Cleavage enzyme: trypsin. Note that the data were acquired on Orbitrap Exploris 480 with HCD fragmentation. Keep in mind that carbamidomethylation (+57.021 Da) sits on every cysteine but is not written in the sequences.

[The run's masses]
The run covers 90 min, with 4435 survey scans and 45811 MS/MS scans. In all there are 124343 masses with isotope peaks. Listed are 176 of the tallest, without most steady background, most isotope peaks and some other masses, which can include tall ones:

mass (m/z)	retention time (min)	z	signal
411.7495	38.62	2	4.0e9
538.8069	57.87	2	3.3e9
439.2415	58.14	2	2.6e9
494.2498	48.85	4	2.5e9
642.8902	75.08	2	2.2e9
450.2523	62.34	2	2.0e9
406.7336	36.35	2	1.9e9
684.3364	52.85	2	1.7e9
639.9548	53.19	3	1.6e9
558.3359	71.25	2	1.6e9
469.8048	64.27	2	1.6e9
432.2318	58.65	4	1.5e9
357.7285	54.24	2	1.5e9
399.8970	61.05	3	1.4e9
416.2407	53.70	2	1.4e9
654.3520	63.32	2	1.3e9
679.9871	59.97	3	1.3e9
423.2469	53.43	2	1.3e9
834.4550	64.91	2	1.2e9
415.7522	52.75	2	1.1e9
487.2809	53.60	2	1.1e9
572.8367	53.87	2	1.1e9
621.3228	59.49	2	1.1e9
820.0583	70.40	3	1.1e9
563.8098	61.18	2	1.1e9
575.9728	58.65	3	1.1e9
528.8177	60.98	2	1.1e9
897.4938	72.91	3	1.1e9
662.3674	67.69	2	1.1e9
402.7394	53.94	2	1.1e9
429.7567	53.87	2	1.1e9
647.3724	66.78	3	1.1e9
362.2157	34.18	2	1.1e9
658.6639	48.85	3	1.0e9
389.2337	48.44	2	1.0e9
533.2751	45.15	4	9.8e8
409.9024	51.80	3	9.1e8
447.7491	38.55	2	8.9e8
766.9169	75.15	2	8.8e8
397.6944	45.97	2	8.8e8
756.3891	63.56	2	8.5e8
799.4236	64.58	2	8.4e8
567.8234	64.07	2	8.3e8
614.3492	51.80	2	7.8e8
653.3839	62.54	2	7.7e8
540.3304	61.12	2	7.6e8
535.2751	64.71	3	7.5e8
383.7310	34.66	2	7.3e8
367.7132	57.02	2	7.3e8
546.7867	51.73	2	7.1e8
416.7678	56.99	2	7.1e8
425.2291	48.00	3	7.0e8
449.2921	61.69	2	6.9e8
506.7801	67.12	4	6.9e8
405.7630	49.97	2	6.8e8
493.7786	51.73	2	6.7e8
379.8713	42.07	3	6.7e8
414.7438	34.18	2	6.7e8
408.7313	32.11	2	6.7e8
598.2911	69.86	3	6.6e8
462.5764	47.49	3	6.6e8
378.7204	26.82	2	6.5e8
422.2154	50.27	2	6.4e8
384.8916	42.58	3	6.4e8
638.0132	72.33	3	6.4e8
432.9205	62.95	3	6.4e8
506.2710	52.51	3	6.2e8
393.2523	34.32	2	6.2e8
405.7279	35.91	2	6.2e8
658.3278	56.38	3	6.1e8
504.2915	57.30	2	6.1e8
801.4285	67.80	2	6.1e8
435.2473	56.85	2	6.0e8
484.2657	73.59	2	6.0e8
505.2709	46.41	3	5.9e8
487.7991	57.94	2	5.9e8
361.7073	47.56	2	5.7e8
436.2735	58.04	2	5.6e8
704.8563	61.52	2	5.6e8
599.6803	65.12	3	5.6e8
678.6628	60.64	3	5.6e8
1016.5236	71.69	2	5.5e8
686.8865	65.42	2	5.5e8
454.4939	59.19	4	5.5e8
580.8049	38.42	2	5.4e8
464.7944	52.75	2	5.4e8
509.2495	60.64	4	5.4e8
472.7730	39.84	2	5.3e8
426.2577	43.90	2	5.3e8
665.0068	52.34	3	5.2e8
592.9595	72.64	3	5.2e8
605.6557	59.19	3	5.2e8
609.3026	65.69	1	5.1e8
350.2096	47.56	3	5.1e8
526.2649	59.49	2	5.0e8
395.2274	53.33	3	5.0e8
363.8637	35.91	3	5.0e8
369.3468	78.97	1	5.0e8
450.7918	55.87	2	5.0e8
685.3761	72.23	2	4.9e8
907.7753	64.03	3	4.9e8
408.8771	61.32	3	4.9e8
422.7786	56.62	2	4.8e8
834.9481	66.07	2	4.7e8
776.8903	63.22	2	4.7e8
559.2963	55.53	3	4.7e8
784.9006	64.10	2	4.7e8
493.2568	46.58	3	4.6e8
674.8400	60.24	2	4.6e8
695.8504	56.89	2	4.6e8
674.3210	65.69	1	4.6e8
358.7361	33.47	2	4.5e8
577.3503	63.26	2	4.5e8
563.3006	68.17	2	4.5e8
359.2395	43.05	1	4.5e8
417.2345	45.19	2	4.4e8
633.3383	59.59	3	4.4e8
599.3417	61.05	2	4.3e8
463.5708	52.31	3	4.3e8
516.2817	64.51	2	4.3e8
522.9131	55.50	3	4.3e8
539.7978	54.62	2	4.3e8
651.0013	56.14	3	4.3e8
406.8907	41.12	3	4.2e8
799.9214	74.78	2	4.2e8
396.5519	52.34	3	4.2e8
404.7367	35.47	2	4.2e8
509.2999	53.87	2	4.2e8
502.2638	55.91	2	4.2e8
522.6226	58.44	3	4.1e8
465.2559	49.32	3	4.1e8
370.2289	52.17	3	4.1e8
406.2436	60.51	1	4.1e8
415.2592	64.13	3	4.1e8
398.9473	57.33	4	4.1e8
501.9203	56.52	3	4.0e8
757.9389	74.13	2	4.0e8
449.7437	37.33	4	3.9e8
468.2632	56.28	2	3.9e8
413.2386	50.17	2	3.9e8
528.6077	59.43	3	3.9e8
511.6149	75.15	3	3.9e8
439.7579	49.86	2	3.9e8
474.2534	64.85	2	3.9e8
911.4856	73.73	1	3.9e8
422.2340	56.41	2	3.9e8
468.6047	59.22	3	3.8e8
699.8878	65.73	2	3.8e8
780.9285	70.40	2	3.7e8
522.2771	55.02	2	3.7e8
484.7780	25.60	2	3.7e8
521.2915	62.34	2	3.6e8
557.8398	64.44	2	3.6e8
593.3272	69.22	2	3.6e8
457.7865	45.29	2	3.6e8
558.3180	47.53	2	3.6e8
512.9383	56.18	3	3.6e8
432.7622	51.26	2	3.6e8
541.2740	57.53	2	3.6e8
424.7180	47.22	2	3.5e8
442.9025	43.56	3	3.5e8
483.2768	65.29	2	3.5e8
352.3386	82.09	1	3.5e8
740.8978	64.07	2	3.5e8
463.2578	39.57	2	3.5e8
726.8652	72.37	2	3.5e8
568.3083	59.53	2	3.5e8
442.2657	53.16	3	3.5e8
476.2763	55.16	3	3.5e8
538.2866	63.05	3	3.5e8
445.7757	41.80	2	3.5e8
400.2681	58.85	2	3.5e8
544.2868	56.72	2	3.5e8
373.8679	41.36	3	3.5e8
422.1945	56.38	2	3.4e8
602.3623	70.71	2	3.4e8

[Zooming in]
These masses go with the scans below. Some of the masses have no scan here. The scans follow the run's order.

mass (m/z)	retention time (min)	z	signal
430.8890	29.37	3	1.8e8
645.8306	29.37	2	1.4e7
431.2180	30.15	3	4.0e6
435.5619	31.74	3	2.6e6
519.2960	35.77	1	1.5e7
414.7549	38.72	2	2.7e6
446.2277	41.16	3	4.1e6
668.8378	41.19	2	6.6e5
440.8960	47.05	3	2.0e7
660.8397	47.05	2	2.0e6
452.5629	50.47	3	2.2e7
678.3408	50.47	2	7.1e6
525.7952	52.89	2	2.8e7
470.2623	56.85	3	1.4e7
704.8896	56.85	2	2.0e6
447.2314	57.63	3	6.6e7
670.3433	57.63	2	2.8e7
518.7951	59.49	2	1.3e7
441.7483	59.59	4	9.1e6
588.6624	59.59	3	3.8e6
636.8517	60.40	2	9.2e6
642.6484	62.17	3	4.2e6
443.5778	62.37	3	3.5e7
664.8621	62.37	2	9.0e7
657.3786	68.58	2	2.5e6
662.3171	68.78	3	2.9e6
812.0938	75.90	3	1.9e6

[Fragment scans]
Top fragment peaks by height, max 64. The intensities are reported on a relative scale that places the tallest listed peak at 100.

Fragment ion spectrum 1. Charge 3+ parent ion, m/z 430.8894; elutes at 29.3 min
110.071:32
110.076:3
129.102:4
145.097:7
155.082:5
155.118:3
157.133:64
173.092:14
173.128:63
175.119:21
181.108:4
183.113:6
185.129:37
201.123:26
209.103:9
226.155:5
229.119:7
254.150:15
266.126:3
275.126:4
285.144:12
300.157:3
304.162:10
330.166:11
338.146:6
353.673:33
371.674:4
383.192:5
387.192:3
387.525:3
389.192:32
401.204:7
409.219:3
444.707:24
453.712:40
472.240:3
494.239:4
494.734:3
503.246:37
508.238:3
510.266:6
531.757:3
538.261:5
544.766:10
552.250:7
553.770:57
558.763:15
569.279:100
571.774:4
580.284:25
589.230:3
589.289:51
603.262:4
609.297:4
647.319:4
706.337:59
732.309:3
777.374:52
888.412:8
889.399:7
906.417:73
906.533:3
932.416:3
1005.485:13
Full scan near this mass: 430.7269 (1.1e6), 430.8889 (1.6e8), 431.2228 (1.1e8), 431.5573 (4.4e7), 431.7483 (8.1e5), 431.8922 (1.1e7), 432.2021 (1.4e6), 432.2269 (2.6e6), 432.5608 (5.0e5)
Best match: IATVEAHHQER - 0.99
Assignments: 175.119 -> y1+ +R, 304.162 -> y2+ +E, 569.279 -> y4+ +HQ, 285.144 -> y4++, 706.337 -> y5+ +H, 353.673 -> y5++, 777.374 -> y6+ +A, 389.192 -> y6++, 906.417 -> y7+ +E, 453.712 -> y7++, 1005.485 -> y8+ +V, 503.246 -> y8++, 553.770 -> y9++ +T, 589.289 -> y10++ +A, 185.129 -> b2+ +IA, 552.250 -> y4-NH3+, 888.412 -> y7-H2O+, 889.399 -> y7-NH3+, 444.707 -> y7-H2O++, 494.239 -> y8-H2O++, 494.734 -> y8-NH3++, 544.766 -> y9-H2O++, 580.284 -> y10-H2O++, 157.133 -> a2+, 145.097 -> internal-AT-CO, 155.082 -> internal-AT-H2O, 173.092 -> internal-AT, 173.128 -> internal-TV-CO, 181.108 -> internal-AH-CO, 183.113 -> internal-TV-H2O, 201.123 -> internal-TV, 209.103 -> internal-AH, 229.119 -> internal-VE, 266.126 -> internal-HQ, 275.126 -> internal-HH, 300.157 -> internal-VEA, 330.166 -> internal-TVE, 338.146 -> internal-EAH, 401.204 -> internal-ATVE, 110.071 -> immonium H

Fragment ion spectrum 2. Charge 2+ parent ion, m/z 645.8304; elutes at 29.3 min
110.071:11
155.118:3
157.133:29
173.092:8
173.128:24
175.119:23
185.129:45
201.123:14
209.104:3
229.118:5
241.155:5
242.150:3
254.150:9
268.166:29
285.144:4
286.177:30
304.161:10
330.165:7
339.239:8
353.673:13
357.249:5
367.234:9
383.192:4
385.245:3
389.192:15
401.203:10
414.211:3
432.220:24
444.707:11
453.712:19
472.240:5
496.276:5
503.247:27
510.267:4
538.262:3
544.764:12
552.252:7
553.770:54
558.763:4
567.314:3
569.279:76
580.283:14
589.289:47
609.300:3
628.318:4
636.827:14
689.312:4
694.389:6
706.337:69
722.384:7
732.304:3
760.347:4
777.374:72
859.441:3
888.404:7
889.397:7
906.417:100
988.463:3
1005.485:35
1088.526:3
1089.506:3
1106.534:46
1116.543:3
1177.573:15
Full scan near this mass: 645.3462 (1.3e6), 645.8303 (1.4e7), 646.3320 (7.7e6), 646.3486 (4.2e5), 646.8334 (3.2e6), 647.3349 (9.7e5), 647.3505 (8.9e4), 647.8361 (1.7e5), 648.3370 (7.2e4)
The same neutral mass as scan 1, at another charge and at about the same time. Shared peaks include scan 1's y6+, y6++, y7+, y7++, y8+, y8++, y9++ and y10++.
Best match: IATVEAHHQER - 0.99
Assignments: 175.119 -> y1+ +R, 304.161 -> y2+ +E, 432.220 -> y3+ +Q, 569.279 -> y4+ +H, 706.337 -> y5+ +H, 353.673 -> y5++, 777.374 -> y6+ +A, 389.192 -> y6++, 906.417 -> y7+ +E, 453.712 -> y7++, 1005.485 -> y8+ +V, 503.247 -> y8++, 1106.534 -> y9+ +T, 553.770 -> y9++, 1177.573 -> y10+ +A, 589.289 -> y10++, 185.129 -> b2+ +IA, 286.177 -> b3+ +T, 385.245 -> b4+ +V, 722.384 -> b7+ +EAH, 859.441 -> b8+ +H, 1116.543 -> b10+ +QE, 414.211 -> y3-H2O+, 552.252 -> y4-NH3+, 689.312 -> y5-NH3+, 760.347 -> y6-NH3+, 888.404 -> y7-H2O+, 889.397 -> y7-NH3+, 444.707 -> y7-H2O++, 988.463 -> y8-NH3+, 1088.526 -> y9-H2O+, 1089.506 -> y9-NH3+, 544.764 -> y9-H2O++, 580.283 -> y10-H2O++, 268.166 -> b3-H2O+, 367.234 -> b4-H2O+, 496.276 -> b5-H2O+, 567.314 -> b6-H2O+, 157.133 -> a2+, 357.249 -> a4+, 694.389 -> a7+, 636.827 -> precursor-H2O++, 173.092 -> internal-AT, 173.128 -> internal-TV-CO, 201.123 -> internal-TV, 209.104 -> internal-AH, 229.118 -> internal-VE, 330.165 -> internal-TVE, 401.203 -> internal-ATVE, 110.071 -> immonium H

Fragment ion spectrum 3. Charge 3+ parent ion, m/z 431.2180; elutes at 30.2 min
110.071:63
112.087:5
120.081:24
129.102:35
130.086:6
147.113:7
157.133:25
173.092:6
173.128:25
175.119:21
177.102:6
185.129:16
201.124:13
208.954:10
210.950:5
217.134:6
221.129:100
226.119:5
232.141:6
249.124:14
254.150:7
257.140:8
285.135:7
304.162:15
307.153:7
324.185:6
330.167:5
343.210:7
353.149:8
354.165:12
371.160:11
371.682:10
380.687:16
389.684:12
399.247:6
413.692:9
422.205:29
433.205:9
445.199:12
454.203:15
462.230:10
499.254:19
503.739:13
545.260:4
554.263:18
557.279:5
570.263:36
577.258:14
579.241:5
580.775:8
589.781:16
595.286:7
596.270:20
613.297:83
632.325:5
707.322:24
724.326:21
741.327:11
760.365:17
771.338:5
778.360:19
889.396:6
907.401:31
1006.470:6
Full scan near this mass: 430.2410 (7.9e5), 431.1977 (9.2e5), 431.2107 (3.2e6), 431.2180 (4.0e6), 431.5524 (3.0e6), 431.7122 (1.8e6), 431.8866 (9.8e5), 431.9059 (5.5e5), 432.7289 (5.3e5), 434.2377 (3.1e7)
Compared with scan 1, the neutral mass is about 0.99 Da heavier. Recurring here: scan 1's b2+, y1+ and y2+. Moved by the same mass, divided by the ion's charge: that scan's y4+ to 570.263, y5+ to 707.322, y5++ to 354.165, y6+ to 778.360, y6++ to 389.684.
Best match: IATVEAHHQ[Deamidated]ER - 0.99
Assignments: 175.119 -> y1+ +R, 304.162 -> y2+ +E, 433.205 -> y3+ +Q[Deamidated], 570.263 -> y4+ +H, 707.322 -> y5+ +H, 354.165 -> y5++, 778.360 -> y6+ +A, 389.684 -> y6++, 907.401 -> y7+ +E, 454.203 -> y7++, 1006.470 -> y8+ +V, 503.739 -> y8++, 554.263 -> y9++ +T, 589.781 -> y10++ +A, 185.129 -> b2+ +IA, 889.396 -> y7-H2O+, 445.199 -> y7-H2O++, 545.260 -> y9-H2O++, 580.775 -> y10-H2O++, 157.133 -> a2+, 330.167 -> internal-TVE, 110.071 -> immonium H, 112.087 -> immonium R-NH3

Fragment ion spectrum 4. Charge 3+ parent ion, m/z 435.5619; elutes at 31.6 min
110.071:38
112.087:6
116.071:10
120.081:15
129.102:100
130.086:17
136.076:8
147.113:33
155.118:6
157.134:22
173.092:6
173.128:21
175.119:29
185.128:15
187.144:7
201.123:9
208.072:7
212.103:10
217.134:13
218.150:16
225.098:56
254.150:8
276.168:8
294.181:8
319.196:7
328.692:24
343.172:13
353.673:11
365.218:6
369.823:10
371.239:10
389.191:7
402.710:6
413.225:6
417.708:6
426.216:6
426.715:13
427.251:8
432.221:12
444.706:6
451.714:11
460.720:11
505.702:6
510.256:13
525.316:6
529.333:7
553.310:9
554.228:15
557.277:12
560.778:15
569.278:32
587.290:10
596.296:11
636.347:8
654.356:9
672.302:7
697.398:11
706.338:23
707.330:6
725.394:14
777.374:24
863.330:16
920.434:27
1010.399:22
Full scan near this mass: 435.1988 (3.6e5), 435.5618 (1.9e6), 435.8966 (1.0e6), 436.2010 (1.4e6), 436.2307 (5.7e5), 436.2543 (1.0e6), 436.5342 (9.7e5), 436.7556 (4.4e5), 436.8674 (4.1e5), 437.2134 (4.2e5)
Relative to scan 1, this peptide measures about 14.02 Da heavier. Recurring here: scan 1's b2+, y1+, y4+, y5+, y5++, y6+ and y6++. Shifted by that mass, divided by the ion's charge: scan 1's y7+ to 920.434, y7++ to 460.720, y8++ to 510.256, y9++ to 560.778, y10++ to 596.296.
Best match: IATVE[Methyl]AHHQER - 0.90
Assignments: 175.119 -> y1+ +R, 432.221 -> y3+ +QE, 569.278 -> y4+ +H, 706.338 -> y5+ +H, 353.673 -> y5++, 777.374 -> y6+ +A, 389.191 -> y6++, 920.434 -> y7+ +E[Methyl], 460.720 -> y7++, 510.256 -> y8++ +V, 560.778 -> y9++ +T, 596.296 -> y10++ +A, 185.128 -> b2+ +IA, 451.714 -> y7-H2O++, 587.290 -> y10-H2O++, 157.134 -> a2+, 110.071 -> immonium H, 112.087 -> immonium R-NH3

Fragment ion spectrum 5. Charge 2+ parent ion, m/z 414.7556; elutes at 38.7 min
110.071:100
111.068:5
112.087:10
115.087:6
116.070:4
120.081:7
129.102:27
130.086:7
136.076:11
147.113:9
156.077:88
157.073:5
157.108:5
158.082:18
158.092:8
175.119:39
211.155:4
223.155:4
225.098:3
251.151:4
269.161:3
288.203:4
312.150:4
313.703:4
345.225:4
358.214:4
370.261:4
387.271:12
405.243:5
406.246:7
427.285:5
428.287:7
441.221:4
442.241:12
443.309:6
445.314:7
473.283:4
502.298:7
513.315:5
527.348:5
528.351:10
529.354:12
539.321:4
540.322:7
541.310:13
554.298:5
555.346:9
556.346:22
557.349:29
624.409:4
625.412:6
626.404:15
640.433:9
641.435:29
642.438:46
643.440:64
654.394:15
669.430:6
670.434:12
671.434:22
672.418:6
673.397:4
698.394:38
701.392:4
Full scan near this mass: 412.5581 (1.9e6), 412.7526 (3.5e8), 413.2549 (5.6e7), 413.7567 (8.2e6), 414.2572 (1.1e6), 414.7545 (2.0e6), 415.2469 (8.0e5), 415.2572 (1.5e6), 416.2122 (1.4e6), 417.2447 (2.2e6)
Best match: IGRDVLR - 0.90
Assignments: 175.119 -> y1+ +R, 288.203 -> y2+ +L, 387.271 -> y3+ +V, 502.298 -> y4+ +D, 358.214 -> y6++ +GR, 442.241 -> b4+, 541.310 -> b5+ +V, 654.394 -> b6+ +L, 157.108 -> y1-H2O+, 158.092 -> y1-NH3+, 698.394 -> y6-NH3+, 513.315 -> a5+, 406.246 -> precursor-NH3++, 112.087 -> immonium R-NH3

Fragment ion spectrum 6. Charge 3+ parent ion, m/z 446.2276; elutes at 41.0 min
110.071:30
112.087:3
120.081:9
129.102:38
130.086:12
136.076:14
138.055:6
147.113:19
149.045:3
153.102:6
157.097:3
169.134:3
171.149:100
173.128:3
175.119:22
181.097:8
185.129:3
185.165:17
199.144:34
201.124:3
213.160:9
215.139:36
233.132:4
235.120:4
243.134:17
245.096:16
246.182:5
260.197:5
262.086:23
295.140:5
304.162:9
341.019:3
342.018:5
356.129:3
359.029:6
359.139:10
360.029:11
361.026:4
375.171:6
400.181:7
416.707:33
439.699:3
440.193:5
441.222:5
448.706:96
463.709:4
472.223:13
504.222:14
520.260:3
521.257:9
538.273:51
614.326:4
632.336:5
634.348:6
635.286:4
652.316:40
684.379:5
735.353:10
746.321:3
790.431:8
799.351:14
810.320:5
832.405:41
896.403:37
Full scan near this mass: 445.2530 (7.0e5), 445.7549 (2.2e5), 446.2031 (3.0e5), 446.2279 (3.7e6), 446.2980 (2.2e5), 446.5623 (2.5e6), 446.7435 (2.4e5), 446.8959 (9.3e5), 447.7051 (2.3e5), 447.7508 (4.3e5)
Best match: VVLEPM[Oxidation]NPHER - 0.99
Assignments: 175.119 -> y1+ +R, 304.162 -> y2+ +E, 441.222 -> y3+ +H, 538.273 -> y4+ +P, 652.316 -> y5+ +N, 799.351 -> y6+ +M[Oxidation], 400.181 -> y6++, 896.403 -> y7+ +P, 448.706 -> y7++, 199.144 -> b2+ +VV, 520.260 -> y4-H2O+, 635.286 -> y5-NH3+, 735.353 -> y6-CH4SO+, 832.405 -> y7-CH4SO+, 416.707 -> y7-CH4SO++, 439.699 -> y7-H2O++, 440.193 -> y7-NH3++, 504.222 -> y8-H2O++, 171.149 -> a2+, 185.165 -> internal-VL-CO, 213.160 -> internal-VL, 215.139 -> internal-LE-CO, 235.120 -> internal-PH, 243.134 -> internal-LE, 245.096 -> internal-PM[Oxidation], 262.086 -> internal-M[Oxidation]N, 359.139 -> internal-PM[Oxidation]N, 110.071 -> immonium H, 112.087 -> immonium R-NH3

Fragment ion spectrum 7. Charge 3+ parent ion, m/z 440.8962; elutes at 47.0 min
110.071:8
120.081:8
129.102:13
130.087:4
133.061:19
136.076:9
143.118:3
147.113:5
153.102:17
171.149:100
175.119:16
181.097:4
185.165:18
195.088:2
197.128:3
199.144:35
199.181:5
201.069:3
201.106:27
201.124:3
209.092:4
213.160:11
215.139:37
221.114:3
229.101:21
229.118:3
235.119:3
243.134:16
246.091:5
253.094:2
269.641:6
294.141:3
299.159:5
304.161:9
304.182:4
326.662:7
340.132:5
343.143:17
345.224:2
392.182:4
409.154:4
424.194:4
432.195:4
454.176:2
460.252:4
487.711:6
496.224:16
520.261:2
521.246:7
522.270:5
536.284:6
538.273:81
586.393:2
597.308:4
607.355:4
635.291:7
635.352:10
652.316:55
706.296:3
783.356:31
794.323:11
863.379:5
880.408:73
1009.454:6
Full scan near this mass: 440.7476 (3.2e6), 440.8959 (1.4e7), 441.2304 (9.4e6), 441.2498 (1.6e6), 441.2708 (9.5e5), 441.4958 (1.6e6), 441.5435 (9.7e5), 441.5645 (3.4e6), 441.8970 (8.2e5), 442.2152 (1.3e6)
Compared with scan 6, the neutral mass is about 15.99 Da lighter. Recurring here: scan 6's b2+, y1+, y2+, y4+ and y5+. Shifted by that mass, divided by the ion's charge: scan 6's y6+ to 783.356, y6++ to 392.182, y7+ to 880.408.
Best match: VVLEPMNPHER - 0.99
Assignments: 175.119 -> y1+ +R, 304.161 -> y2+ +E, 221.114 -> y3++ +H, 538.273 -> y4+ +P, 269.641 -> y4++, 652.316 -> y5+ +N, 326.662 -> y5++, 783.356 -> y6+ +M, 392.182 -> y6++, 880.408 -> y7+ +P, 1009.454 -> y8+ +E, 199.144 -> b2+ +VV, 424.194 -> y3-NH3+, 520.261 -> y4-H2O+, 521.246 -> y4-NH3+, 635.291 -> y5-NH3+, 863.379 -> y7-NH3+, 432.195 -> y7-NH3++, 496.224 -> y8-H2O++, 171.149 -> a2+, 185.165 -> internal-VL-CO, 201.106 -> internal-PM-CO, 213.160 -> internal-VL, 215.139 -> internal-LE-CO, 229.101 -> internal-PM, 235.119 -> internal-PH, 243.134 -> internal-LE, 246.091 -> internal-MN, 343.143 -> internal-PMN, 706.296 -> internal-PMNPHE, 110.071 -> immonium H

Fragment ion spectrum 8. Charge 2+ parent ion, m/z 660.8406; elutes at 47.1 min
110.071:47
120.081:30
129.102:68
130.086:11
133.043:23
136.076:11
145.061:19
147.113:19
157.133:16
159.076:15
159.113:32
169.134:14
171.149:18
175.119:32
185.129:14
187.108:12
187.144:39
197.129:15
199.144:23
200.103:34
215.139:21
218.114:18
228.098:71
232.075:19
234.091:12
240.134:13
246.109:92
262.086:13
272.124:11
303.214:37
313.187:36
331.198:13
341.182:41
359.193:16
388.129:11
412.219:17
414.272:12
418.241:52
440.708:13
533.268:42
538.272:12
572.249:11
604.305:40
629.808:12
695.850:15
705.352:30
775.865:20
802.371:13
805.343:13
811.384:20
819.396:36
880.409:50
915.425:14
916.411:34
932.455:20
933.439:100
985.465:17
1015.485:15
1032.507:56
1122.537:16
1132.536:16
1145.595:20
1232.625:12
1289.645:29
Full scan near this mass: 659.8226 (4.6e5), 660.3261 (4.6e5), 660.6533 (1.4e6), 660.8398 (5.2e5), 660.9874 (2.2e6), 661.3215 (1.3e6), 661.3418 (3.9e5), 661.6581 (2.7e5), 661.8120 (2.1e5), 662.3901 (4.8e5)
Same neutral mass as scan 7, at another charge and at about the same time. Shared peaks include that scan's b2+, y1+, y4+ and y7+.
Best match: VVLEPMNPHER - 0.90
Assignments: 175.119 -> y1+ +R, 538.272 -> y4+ +PHE, 880.409 -> y7+ +PMN, 440.708 -> y7++, 1122.537 -> y9+ +LE, 199.144 -> b2+ +VV, 171.149 -> a2+, 110.071 -> immonium H

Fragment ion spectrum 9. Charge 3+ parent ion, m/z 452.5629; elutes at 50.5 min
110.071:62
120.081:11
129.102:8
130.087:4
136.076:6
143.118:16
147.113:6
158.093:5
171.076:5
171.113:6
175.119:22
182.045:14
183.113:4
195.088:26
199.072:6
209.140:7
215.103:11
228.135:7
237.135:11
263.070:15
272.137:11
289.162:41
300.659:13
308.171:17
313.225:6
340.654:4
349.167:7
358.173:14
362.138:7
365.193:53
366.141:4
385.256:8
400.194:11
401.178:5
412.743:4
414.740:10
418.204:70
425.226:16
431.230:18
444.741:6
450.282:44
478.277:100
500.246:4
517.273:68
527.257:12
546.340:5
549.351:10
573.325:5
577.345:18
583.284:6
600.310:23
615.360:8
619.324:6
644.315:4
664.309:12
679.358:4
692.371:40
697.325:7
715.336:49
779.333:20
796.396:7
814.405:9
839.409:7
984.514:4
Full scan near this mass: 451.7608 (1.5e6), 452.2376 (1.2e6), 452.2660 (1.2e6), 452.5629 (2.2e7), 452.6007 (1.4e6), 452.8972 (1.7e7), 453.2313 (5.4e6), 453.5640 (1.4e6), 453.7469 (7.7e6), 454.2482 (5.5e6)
Best match: HGIGIVDM[Oxidation]VENR - 0.99
Assignments: 175.119 -> y1+ +R, 289.162 -> y2+ +N, 418.204 -> y3+ +E, 517.273 -> y4+ +V, 664.309 -> y5+ +M[Oxidation], 779.333 -> y6+ +D, 195.088 -> b2+ +HG, 308.171 -> b3+ +I, 365.193 -> b4+ +G, 478.277 -> b5+ +I, 577.345 -> b6+ +V, 692.371 -> b7+ +D, 839.409 -> b8+ +M[Oxidation], 158.093 -> y1-NH3+, 272.137 -> y2-NH3+, 400.194 -> y3-H2O+, 401.178 -> y3-NH3+, 500.246 -> y4-NH3+, 600.310 -> y5-CH4SO+, 715.336 -> y6-CH4SO+, 814.405 -> y7-CH4SO+, 984.514 -> y9-CH4SO+, 450.282 -> a5+, 549.351 -> a6+, 431.230 -> precursor-CH4SO+++, 143.118 -> internal-GI-CO, 171.113 -> internal-GI, 215.103 -> internal-VD, 228.135 -> internal-GIG, 263.070 -> internal-DM[Oxidation], 362.138 -> internal-VDM[Oxidation], 110.071 -> immonium H

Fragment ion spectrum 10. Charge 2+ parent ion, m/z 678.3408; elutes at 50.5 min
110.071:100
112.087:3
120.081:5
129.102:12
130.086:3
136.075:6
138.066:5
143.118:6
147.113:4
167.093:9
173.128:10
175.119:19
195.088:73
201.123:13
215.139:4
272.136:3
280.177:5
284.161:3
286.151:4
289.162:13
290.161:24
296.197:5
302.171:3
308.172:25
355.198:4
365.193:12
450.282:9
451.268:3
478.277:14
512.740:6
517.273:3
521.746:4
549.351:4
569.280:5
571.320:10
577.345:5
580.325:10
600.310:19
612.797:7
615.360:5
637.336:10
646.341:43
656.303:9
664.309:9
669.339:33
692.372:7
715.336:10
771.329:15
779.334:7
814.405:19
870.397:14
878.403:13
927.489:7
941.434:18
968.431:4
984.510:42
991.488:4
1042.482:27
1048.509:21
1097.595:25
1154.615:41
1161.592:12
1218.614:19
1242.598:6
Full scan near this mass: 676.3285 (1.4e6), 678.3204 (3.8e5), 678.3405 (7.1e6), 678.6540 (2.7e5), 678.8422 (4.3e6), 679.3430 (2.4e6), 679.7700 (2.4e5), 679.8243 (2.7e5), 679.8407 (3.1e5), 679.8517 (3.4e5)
Same neutral mass as scan 9, in a different charge state and at about the same time. Recurring here: scan 9's b5+, b6+, b7+, y1+, y2+, y4+, y5+ and y6+.
Best match: HGIGIVDM[Oxidation]VENR - 0.99
Assignments: 175.119 -> y1+ +R, 289.162 -> y2+ +N, 517.273 -> y4+ +VE, 664.309 -> y5+ +M[Oxidation], 779.334 -> y6+ +D, 878.403 -> y7+ +V, 991.488 -> y8+ +I, 1048.509 -> y9+ +G, 1161.592 -> y10+ +I, 1218.614 -> y11+ +G, 195.088 -> b2+ +HG, 308.172 -> b3+ +I, 365.193 -> b4+ +G, 478.277 -> b5+ +I, 577.345 -> b6+ +V, 692.372 -> b7+ +D, 272.136 -> y2-NH3+, 600.310 -> y5-CH4SO+, 715.336 -> y6-CH4SO+, 814.405 -> y7-CH4SO+, 927.489 -> y8-CH4SO+, 984.510 -> y9-CH4SO+, 1097.595 -> y10-CH4SO+, 1154.615 -> y11-CH4SO+, 290.161 -> b3-H2O+, 167.093 -> a2+, 280.177 -> a3+, 450.282 -> a5+, 549.351 -> a6+, 646.341 -> precursor-CH4SO++, 669.339 -> precursor-H2O++, 110.071 -> immonium H, 112.087 -> immonium R-NH3

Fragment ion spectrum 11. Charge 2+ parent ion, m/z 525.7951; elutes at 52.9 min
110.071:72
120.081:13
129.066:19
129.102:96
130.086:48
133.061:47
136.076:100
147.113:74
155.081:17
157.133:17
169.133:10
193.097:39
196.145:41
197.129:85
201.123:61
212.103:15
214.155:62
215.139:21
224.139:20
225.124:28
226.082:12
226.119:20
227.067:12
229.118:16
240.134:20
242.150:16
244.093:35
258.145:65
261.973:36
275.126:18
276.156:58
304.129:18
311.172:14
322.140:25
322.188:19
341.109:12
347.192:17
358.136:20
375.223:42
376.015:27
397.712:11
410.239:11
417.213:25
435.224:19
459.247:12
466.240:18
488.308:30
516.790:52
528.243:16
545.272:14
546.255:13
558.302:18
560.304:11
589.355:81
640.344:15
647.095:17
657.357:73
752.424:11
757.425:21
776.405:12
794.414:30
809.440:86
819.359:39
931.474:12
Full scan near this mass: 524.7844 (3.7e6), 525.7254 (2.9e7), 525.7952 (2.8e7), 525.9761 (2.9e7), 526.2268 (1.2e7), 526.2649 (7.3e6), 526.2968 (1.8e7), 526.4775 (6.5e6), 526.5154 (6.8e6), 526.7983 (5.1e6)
Best match: QLGYTLVEK - 0.99
Assignments: 147.113 -> y1+ +K, 276.156 -> y2+ +E, 375.223 -> y3+ +V, 488.308 -> y4+ +L, 589.355 -> y5+ +T, 752.424 -> y6+ +Y, 809.440 -> y7+ +G, 242.150 -> b2+ +QL, 129.102 -> y1-H2O+, 130.086 -> y1-NH3+, 258.145 -> y2-H2O+, 224.139 -> b2-H2O+, 225.124 -> b2-NH3+, 545.272 -> b5-H2O+, 546.255 -> b5-NH3+, 757.425 -> b7-H2O+, 214.155 -> a2+, 516.790 -> precursor-H2O++, 197.129 -> internal-TL-H2O, 201.123 -> internal-VE-CO, 215.139 -> internal-TL, 229.118 -> internal-VE, 304.129 -> internal-GYT-H2O, 322.140 -> internal-GYT, 435.224 -> internal-LGYT, 136.076 -> immonium Y

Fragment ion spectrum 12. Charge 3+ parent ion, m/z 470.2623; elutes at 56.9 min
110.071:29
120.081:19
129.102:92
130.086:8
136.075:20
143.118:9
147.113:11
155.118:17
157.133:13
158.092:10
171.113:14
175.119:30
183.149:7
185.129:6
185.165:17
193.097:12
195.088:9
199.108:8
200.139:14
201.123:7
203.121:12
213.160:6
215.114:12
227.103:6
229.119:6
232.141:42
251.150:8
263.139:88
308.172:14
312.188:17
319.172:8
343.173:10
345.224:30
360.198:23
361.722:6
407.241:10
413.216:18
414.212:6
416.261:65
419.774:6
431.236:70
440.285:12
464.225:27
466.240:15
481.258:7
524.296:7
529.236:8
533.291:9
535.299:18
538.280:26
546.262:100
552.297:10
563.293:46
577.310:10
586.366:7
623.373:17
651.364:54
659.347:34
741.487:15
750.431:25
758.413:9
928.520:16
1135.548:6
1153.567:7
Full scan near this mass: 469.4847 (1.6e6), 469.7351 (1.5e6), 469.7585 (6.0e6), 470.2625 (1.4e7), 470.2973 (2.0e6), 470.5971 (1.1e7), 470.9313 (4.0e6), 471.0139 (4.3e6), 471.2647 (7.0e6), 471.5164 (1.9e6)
Best match: VMIHGLVLDAQGR - 0.99
Assignments: 175.119 -> y1+ +R, 232.141 -> y2+ +G, 360.198 -> y3+ +Q, 431.236 -> y4+ +A, 546.262 -> y5+ +D, 659.347 -> y6+ +L, 758.413 -> y7+ +V, 928.520 -> y9+ +GL, 533.291 -> y10++ +H, 481.258 -> b4+, 538.280 -> b5+ +G, 651.364 -> b6+ +L, 750.431 -> b7+ +V, 158.092 -> y1-NH3+, 215.114 -> y2-NH3+, 343.173 -> y3-NH3+, 414.212 -> y4-NH3+, 529.236 -> y5-NH3+, 203.121 -> a2+, 623.373 -> a6+, 143.118 -> internal-GL-CO, 171.113 -> internal-GL, 185.165 -> internal-LV-CO, 195.088 -> internal-HG, 201.123 -> internal-LD-CO, 213.160 -> internal-LV, 229.119 -> internal-LD, 251.150 -> internal-IH, 308.172 -> internal-IHG, 407.241 -> internal-HGLV, 110.071 -> immonium H

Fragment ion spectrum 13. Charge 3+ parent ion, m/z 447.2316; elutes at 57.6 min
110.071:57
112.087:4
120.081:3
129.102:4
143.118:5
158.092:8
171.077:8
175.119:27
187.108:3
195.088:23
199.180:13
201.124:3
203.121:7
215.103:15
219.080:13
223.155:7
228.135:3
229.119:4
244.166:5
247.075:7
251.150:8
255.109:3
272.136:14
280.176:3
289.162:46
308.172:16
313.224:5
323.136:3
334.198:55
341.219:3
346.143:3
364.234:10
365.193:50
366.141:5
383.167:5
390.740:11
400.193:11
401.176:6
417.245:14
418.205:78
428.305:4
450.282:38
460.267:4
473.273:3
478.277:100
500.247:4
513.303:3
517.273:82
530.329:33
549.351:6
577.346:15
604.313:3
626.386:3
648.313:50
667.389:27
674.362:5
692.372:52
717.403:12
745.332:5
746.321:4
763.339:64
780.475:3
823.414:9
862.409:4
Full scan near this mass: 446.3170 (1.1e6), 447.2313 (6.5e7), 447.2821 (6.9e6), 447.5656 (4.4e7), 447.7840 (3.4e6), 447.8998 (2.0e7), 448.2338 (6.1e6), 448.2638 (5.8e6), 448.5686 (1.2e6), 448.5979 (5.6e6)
Against scan 9, this peptide measures about 15.99 Da lighter. The peaks in common include that scan's b4+, b5+, b6+, b7+, y1+, y2+, y3+ and y4+. Shifted by that mass: that scan's b8+ to 823.414, y5+ to 648.313, y6+ to 763.339.
Best match: HGIGIVDMVENR - 0.99
Assignments: 175.119 -> y1+ +R, 289.162 -> y2+ +N, 418.205 -> y3+ +E, 517.273 -> y4+ +V, 648.313 -> y5+ +M, 763.339 -> y6+ +D, 862.409 -> y7+ +V, 195.088 -> b2+ +HG, 308.172 -> b3+ +I, 365.193 -> b4+ +G, 478.277 -> b5+ +I, 577.346 -> b6+ +V, 692.372 -> b7+ +D, 823.414 -> b8+ +M, 158.092 -> y1-NH3+, 272.136 -> y2-NH3+, 400.193 -> y3-H2O+, 401.176 -> y3-NH3+, 500.247 -> y4-NH3+, 745.332 -> y6-H2O+, 460.267 -> b5-H2O+, 674.362 -> b7-H2O+, 280.176 -> a3+, 450.282 -> a5+, 549.351 -> a6+, 187.108 -> internal-VD-CO, 201.124 -> internal-VE-CO, 215.103 -> internal-VD, 219.080 -> internal-DM-CO, 228.135 -> internal-GIG, 229.119 -> internal-VE, 247.075 -> internal-DM, 341.219 -> internal-GIGI, 346.143 -> internal-VDM, 110.071 -> immonium H, 112.087 -> immonium R-NH3

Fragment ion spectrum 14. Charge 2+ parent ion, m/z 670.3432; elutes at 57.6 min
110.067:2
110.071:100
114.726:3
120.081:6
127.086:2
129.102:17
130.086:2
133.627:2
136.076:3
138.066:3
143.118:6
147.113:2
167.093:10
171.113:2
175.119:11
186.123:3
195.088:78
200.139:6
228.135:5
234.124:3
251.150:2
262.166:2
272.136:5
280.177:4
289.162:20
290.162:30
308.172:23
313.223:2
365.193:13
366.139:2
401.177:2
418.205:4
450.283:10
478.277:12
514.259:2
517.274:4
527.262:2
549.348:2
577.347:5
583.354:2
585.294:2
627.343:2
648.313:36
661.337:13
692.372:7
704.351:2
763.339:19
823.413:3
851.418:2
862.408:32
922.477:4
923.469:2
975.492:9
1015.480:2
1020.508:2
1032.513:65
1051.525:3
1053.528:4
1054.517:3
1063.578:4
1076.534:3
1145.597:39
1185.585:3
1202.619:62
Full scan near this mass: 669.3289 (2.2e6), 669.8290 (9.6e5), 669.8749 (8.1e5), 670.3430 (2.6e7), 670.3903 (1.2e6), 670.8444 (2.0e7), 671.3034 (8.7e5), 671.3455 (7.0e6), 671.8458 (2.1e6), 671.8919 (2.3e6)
The same neutral mass as scan 13, in a different charge state and at about the same time. Recurring here: scan 13's b8+, y1+, y2+, y3+, y4+, y5+, y6+ and y7+.
Best match: HGIGIVDMVENR - 0.99
Assignments: 175.119 -> y1+ +R, 289.162 -> y2+ +N, 418.205 -> y3+ +E, 517.274 -> y4+ +V, 648.313 -> y5+ +M, 763.339 -> y6+ +D, 862.408 -> y7+ +V, 975.492 -> y8+ +I, 1032.513 -> y9+ +G, 1145.597 -> y10+ +I, 1202.619 -> y11+ +G, 195.088 -> b2+ +HG, 308.172 -> b3+ +I, 365.193 -> b4+ +G, 478.277 -> b5+ +I, 577.347 -> b6+ +V, 692.372 -> b7+ +D, 823.413 -> b8+ +M, 922.477 -> b9+ +V, 1051.525 -> b10+ +E, 272.136 -> y2-NH3+, 401.177 -> y3-NH3+, 1015.480 -> y9-NH3+, 1185.585 -> y11-NH3+, 290.162 -> b3-H2O+, 167.093 -> a2+, 280.177 -> a3+, 450.283 -> a5+, 549.348 -> a6+, 661.337 -> precursor-H2O++, 143.118 -> internal-GI-CO, 171.113 -> internal-GI, 228.135 -> internal-GIG, 110.071 -> immonium H

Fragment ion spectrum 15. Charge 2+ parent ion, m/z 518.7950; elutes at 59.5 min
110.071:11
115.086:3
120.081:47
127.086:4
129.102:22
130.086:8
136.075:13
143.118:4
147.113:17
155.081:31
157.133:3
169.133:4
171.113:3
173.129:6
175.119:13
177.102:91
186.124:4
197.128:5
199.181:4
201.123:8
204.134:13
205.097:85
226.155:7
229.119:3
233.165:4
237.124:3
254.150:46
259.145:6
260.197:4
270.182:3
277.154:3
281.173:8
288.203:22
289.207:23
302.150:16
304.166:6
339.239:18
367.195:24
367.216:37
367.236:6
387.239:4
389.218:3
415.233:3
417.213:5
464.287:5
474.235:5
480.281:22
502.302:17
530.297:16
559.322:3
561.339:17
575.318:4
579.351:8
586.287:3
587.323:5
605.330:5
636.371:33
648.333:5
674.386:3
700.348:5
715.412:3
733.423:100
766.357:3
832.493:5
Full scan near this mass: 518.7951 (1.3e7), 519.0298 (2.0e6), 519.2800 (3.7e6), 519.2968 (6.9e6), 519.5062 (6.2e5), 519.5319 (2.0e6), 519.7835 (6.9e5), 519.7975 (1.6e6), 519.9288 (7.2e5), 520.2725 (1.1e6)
Best match: GFVPGVIYGK - 0.99
Assignments: 147.113 -> y1+ +K, 204.134 -> y2+ +G, 367.195 -> y3+ +Y, 480.281 -> y4+ +I, 579.351 -> y5+ +V, 636.371 -> y6+ +G, 733.423 -> y7+ +P, 367.216 -> y7++, 832.493 -> y8+ +V, 205.097 -> b2+ +GF, 304.166 -> b3+ +V, 129.102 -> y1-H2O+, 130.086 -> y1-NH3+, 186.124 -> y2-H2O+, 177.102 -> a2+, 127.086 -> internal-PG-CO, 155.081 -> internal-PG, 169.133 -> internal-VP-CO, 197.128 -> internal-VP, 254.150 -> internal-VPG, 270.182 -> internal-GVI, 277.154 -> internal-IY, 367.236 -> internal-PGVI, 530.297 -> internal-PGVIY, 587.323 -> internal-PGVIYG, 120.081 -> immonium F, 136.075 -> immonium Y

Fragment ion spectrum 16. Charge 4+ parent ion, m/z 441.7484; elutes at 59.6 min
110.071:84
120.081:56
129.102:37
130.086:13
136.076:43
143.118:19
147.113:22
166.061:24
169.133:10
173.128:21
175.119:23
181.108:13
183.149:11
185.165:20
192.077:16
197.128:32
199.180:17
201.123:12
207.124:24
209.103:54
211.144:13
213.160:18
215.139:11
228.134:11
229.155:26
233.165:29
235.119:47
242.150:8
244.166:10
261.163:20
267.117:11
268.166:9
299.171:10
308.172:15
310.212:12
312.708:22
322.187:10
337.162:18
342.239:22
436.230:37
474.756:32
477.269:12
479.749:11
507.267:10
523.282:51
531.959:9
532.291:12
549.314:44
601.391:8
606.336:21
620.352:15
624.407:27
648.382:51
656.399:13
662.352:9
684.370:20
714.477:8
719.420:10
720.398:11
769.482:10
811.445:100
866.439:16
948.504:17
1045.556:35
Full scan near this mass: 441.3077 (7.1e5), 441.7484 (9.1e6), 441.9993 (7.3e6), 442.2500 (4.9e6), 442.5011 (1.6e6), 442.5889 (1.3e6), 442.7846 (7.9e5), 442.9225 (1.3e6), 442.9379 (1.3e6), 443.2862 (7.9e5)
Best match: VAHQLGIPHYVLNFR - 0.99
Assignments: 175.119 -> y1+ +R, 322.187 -> y2+ +F, 648.382 -> y5+ +VLN, 811.445 -> y6+ +Y, 948.504 -> y7+ +H, 474.756 -> y7++, 1045.556 -> y8+ +P, 523.282 -> y8++, 531.959 -> y13+++, 308.172 -> b3+ +VAH, 436.230 -> b4+ +Q, 549.314 -> b5+ +L, 606.336 -> b6+ +G, 719.420 -> b7+ +I, 477.269 -> b9++ +PH, 720.398 -> y12-NH3++, 532.291 -> b5-NH3+, 143.118 -> a2+, 181.108 -> internal-AH-CO, 183.149 -> internal-IP-CO, 185.165 -> internal-VL-CO, 207.124 -> internal-PH-CO, 209.103 -> internal-AH, 211.144 -> internal-IP, 213.160 -> internal-VL, 228.134 -> internal-LN, 235.119 -> internal-PH, 242.150 -> internal-QL, 268.166 -> internal-GIP, 299.171 -> internal-QLG, 337.162 -> internal-AHQ, 110.071 -> immonium H, 120.081 -> immonium F, 136.076 -> immonium Y

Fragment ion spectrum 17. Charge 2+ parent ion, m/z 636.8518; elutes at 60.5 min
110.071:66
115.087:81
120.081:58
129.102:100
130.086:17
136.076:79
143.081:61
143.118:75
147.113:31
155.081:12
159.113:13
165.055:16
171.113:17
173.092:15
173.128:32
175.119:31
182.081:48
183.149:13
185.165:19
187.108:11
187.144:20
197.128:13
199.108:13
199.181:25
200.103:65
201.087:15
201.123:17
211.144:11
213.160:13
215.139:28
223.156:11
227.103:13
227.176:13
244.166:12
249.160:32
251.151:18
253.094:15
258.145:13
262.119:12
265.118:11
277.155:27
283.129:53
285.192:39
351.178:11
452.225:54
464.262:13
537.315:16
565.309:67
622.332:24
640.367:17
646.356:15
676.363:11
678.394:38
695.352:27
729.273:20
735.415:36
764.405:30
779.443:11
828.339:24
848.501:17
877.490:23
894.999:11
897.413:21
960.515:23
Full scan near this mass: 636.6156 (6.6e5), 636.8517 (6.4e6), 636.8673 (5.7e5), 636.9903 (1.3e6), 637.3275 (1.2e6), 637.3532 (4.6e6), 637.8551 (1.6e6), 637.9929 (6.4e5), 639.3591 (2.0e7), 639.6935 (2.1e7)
Best match: AAGITNVHIITY - 0.99
Assignments: 182.081 -> y1+ +Y, 283.129 -> y2+ +T, 646.356 -> y5+ +HII, 960.515 -> y8+ +TNV, 143.081 -> b2+ +AA, 200.103 -> b3+ +G, 764.405 -> b8+, 877.490 -> b9+ +I, 265.118 -> y2-H2O+, 115.087 -> a2+, 351.178 -> internal-NVH, 452.225 -> internal-TNVH, 464.262 -> internal-NVHI, 110.071 -> immonium H, 136.076 -> immonium Y

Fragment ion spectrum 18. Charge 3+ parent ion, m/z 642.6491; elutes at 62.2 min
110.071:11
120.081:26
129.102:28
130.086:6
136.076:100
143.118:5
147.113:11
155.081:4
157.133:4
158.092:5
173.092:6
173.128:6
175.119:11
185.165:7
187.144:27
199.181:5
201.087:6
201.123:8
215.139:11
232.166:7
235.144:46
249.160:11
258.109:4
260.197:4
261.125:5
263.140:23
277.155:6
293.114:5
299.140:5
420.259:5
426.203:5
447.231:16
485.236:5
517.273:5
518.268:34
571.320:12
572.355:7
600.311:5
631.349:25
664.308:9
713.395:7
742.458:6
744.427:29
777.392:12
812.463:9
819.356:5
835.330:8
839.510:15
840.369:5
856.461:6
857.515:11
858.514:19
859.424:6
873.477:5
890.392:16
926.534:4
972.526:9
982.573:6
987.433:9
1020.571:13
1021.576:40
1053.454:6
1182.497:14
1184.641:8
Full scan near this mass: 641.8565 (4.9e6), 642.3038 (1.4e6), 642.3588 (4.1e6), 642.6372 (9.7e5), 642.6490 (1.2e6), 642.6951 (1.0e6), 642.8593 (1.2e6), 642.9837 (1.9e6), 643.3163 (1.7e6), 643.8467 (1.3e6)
Best match: KLSDEDMAYEILASQGR - 0.99
Assignments: 175.119 -> y1+ +R, 447.231 -> y4+ +SQG, 518.268 -> y5+ +A, 631.349 -> y6+ +L, 873.477 -> y8+ +EI, 819.356 -> b7+, 890.392 -> b8+ +A, 1053.454 -> b9+ +Y, 1182.497 -> b10+ +E, 158.092 -> y1-NH3+, 136.076 -> immonium Y

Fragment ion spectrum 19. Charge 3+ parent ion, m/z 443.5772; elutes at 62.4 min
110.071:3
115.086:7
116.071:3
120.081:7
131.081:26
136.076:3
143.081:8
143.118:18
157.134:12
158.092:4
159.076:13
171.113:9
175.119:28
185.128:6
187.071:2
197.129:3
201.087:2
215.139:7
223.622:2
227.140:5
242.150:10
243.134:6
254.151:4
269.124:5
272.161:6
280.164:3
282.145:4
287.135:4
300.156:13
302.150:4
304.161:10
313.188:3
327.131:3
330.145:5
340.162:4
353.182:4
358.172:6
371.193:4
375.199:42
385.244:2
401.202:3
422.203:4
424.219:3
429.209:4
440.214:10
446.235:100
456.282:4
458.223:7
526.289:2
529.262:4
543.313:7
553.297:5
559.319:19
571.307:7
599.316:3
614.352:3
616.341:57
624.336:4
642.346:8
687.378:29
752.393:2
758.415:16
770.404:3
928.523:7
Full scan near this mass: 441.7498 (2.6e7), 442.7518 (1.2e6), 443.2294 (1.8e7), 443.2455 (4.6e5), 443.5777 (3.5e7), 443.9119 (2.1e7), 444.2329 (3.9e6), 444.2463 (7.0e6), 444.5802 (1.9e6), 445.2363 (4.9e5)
Best match: SALEGLAAGLAAER - 0.99
Assignments: 175.119 -> y1+ +R, 304.161 -> y2+ +E, 375.199 -> y3+ +A, 446.235 -> y4+ +A, 223.622 -> y4++, 559.319 -> y5+ +L, 280.164 -> y5++, 616.341 -> y6+ +G, 687.378 -> y7+ +A, 758.415 -> y8+ +A, 928.523 -> y10+ +GL, 159.076 -> b2+ +SA, 272.161 -> b3+ +L, 401.202 -> b4+ +E, 458.223 -> b5+ +G, 571.307 -> b6+ +L, 642.346 -> b7+ +A, 770.404 -> b9+ +AG, 158.092 -> y1-NH3+, 287.135 -> y2-NH3+, 358.172 -> y3-NH3+, 429.209 -> y4-NH3+, 599.316 -> y6-NH3+, 254.151 -> b3-H2O+, 440.214 -> b5-H2O+, 553.297 -> b6-H2O+, 624.336 -> b7-H2O+, 752.393 -> b9-H2O+, 131.081 -> a2+, 543.313 -> a6+, 614.352 -> a7+, 115.086 -> internal-AA-CO, 143.081 -> internal-AA, 143.118 -> internal-GL-CO, 157.134 -> internal-AL-CO, 171.113 -> internal-GL, 185.128 -> internal-AL, 187.071 -> internal-EG, 201.087 -> internal-AE, 215.139 -> internal-LE-CO, 242.150 -> internal-GLA, 243.134 -> internal-LE, 282.145 -> internal-LEG-H2O, 300.156 -> internal-LEG, 313.188 -> internal-GLAA, 371.193 -> internal-ALEG

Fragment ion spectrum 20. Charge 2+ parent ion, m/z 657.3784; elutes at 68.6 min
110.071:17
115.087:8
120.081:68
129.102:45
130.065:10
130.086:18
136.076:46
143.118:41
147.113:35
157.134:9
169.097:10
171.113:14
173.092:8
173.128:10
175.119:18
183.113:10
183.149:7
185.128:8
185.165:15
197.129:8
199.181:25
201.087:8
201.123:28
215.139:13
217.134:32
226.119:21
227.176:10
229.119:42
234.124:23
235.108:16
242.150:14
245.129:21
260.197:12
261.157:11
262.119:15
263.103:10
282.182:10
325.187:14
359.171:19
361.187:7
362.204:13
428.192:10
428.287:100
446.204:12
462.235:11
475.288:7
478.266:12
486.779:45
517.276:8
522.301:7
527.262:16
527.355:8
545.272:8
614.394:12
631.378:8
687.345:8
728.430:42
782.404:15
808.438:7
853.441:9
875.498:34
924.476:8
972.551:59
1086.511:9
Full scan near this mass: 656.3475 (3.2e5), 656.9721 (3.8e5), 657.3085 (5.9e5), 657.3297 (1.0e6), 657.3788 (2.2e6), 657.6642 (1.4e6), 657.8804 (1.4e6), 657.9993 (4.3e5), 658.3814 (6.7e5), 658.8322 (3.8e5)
Best match: LDIPFNSVPALK - 0.99
Assignments: 147.113 -> y1+ +K, 260.197 -> y2+ +L, 428.287 -> y4+ +PA, 527.355 -> y5+ +V, 728.430 -> y7+ +NS, 875.498 -> y8+ +F, 972.551 -> y9+ +P, 486.779 -> y9++, 229.119 -> b2+ +LD, 129.102 -> y1-H2O+, 130.086 -> y1-NH3+, 478.266 -> y9-NH3++, 201.123 -> a2+, 157.134 -> internal-AL-CO, 169.097 -> internal-PA, 185.128 -> internal-AL, 197.129 -> internal-VP, 217.134 -> internal-PF-CO, 234.124 -> internal-FN-CO, 245.129 -> internal-PF, 262.119 -> internal-FN, 282.182 -> internal-PAL, 359.171 -> internal-PFN, 446.204 -> internal-PFNS, 545.272 -> internal-PFNSV, 120.081 -> immonium F

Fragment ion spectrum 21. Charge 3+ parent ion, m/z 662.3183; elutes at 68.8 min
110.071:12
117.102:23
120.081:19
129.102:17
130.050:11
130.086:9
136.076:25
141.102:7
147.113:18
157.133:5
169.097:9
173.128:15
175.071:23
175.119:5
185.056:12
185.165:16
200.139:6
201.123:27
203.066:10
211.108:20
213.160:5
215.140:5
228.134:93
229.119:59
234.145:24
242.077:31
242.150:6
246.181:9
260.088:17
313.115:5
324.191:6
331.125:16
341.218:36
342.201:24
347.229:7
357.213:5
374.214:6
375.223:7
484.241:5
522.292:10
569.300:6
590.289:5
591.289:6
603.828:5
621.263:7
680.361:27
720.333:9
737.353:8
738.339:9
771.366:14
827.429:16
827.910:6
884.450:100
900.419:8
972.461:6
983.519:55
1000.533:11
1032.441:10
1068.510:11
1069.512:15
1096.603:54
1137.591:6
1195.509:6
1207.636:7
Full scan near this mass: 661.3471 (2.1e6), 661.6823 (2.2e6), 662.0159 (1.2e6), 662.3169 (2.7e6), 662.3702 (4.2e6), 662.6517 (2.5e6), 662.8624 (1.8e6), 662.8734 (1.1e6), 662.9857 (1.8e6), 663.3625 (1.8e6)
Best match: DSGAIADSMHYVDLYISK - 0.99
Assignments: 147.113 -> y1+ +K, 234.145 -> y2+ +S, 347.229 -> y3+ +I, 1000.533 -> y8+, 1137.591 -> y9+ +H, 569.300 -> y9++, 771.366 -> y13++, 827.910 -> y14++ +I, 203.066 -> b2+ +DS, 260.088 -> b3+ +G, 331.125 -> b4+ +A, 129.102 -> y1-H2O+, 130.086 -> y1-NH3+, 185.056 -> b2-H2O+, 242.077 -> b3-H2O+, 313.115 -> b4-H2O+, 175.071 -> a2+, 242.150 -> internal-GAI, 110.071 -> immonium H, 136.076 -> immonium Y
Likely co-fragmented peptide: VQLVGFGTFEVK, 2+, precursor 662.37. Ions: 228.134 -> b2+, 246.181 -> y2+, 341.218 -> b3+, 375.223 -> y3+, 522.292 -> y4+, 680.361 -> y6+, 827.429 -> y7+, 884.450 -> y8+, 983.519 -> y9+, 1096.603 -> y10+

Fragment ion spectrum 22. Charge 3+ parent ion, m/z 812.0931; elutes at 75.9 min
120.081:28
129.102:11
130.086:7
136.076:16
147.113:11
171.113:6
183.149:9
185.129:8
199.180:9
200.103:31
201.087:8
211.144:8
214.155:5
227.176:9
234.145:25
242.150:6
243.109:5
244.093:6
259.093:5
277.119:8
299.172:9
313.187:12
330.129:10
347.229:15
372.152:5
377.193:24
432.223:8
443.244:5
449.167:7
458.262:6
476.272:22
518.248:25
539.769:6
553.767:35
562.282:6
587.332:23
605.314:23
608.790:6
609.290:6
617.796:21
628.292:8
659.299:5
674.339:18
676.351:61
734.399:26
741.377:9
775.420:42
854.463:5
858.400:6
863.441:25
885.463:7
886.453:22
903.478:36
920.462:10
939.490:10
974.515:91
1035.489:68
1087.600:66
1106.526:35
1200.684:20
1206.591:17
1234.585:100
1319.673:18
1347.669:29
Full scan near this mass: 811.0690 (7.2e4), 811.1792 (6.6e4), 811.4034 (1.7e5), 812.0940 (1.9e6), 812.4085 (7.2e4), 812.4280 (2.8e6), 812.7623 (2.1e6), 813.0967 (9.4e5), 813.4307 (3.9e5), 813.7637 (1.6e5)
Best match: GYRPIFEGDAQIIAQVAEELSK - 0.99
Assignments: 147.113 -> y1+ +K, 234.145 -> y2+ +S, 347.229 -> y3+ +L, 476.272 -> y4+ +E, 605.314 -> y5+ +E, 676.351 -> y6+ +A, 775.420 -> y7+ +V, 903.478 -> y8+ +Q, 974.515 -> y9+ +A, 1087.600 -> y10+ +I, 1200.684 -> y11+ +I, 377.193 -> b3+ +GYR, 587.332 -> b5+ +PI, 734.399 -> b6+ +F, 863.441 -> b7+ +E, 432.223 -> b7++, 920.462 -> b8+ +G, 1035.489 -> b9+ +D, 518.248 -> b9++, 1106.526 -> b10+ +A, 553.767 -> b10++, 1234.585 -> b11+ +Q, 617.796 -> b11++, 1347.669 -> b12+ +I, 674.339 -> b12++, 129.102 -> y1-H2O+, 130.086 -> y1-NH3+, 458.262 -> y4-H2O+, 885.463 -> y8-H2O+, 886.453 -> y8-NH3+, 608.790 -> b11-H2O++, 1206.591 -> a11+, 1319.673 -> a12+, 171.113 -> internal-VA, 183.149 -> internal-PI-CO, 185.129 -> internal-IA, 199.180 -> internal-II-CO, 200.103 -> internal-AQ, 201.087 -> internal-AE, 211.144 -> internal-PI, 214.155 -> internal-QI-CO, 227.176 -> internal-II, 242.150 -> internal-QI, 244.093 -> internal-GDA, 259.093 -> internal-EE, 277.119 -> internal-FE, 299.172 -> internal-AQV, 313.187 -> internal-AQI, 330.129 -> internal-AEE, 372.152 -> internal-GDAQ, 449.167 -> internal-FEGD, 120.081 -> immonium F, 136.076 -> immonium Y, 609.290 -> b11-H2O++ M+1

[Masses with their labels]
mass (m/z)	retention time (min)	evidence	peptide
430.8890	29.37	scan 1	IATVEAHHQER
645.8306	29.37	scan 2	IATVEAHHQER
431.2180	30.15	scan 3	IATVEAHHQ[Deamidated]ER
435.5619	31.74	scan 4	IATVE[Methyl]AHHQER
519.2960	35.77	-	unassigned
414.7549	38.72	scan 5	IGRDVLR
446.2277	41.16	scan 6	VVLEPM[Oxidation]NPHER
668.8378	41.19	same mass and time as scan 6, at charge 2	VVLEPM[Oxidation]NPHER
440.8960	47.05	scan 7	VVLEPMNPHER
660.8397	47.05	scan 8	VVLEPMNPHER
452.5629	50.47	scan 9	HGIGIVDM[Oxidation]VENR
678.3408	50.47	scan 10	HGIGIVDM[Oxidation]VENR
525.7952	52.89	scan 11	QLGYTLVEK
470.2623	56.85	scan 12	VMIHGLVLDAQGR
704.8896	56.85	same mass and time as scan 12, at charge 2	VMIHGLVLDAQGR
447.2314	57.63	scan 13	HGIGIVDMVENR
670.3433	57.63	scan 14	HGIGIVDMVENR
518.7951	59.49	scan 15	GFVPGVIYGK
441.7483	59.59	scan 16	VAHQLGIPHYVLNFR
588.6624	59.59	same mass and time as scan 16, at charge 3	VAHQLGIPHYVLNFR
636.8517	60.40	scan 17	AAGITNVHIITY
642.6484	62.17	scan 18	KLSDEDMAYEILASQGR
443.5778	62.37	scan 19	SALEGLAAGLAAER
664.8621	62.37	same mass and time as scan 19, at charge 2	SALEGLAAGLAAER
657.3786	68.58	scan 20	LDIPFNSVPALK
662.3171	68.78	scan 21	DSGAIADSMHYVDLYISK
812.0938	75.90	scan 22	GYRPIFEGDAQIIAQVAEELSK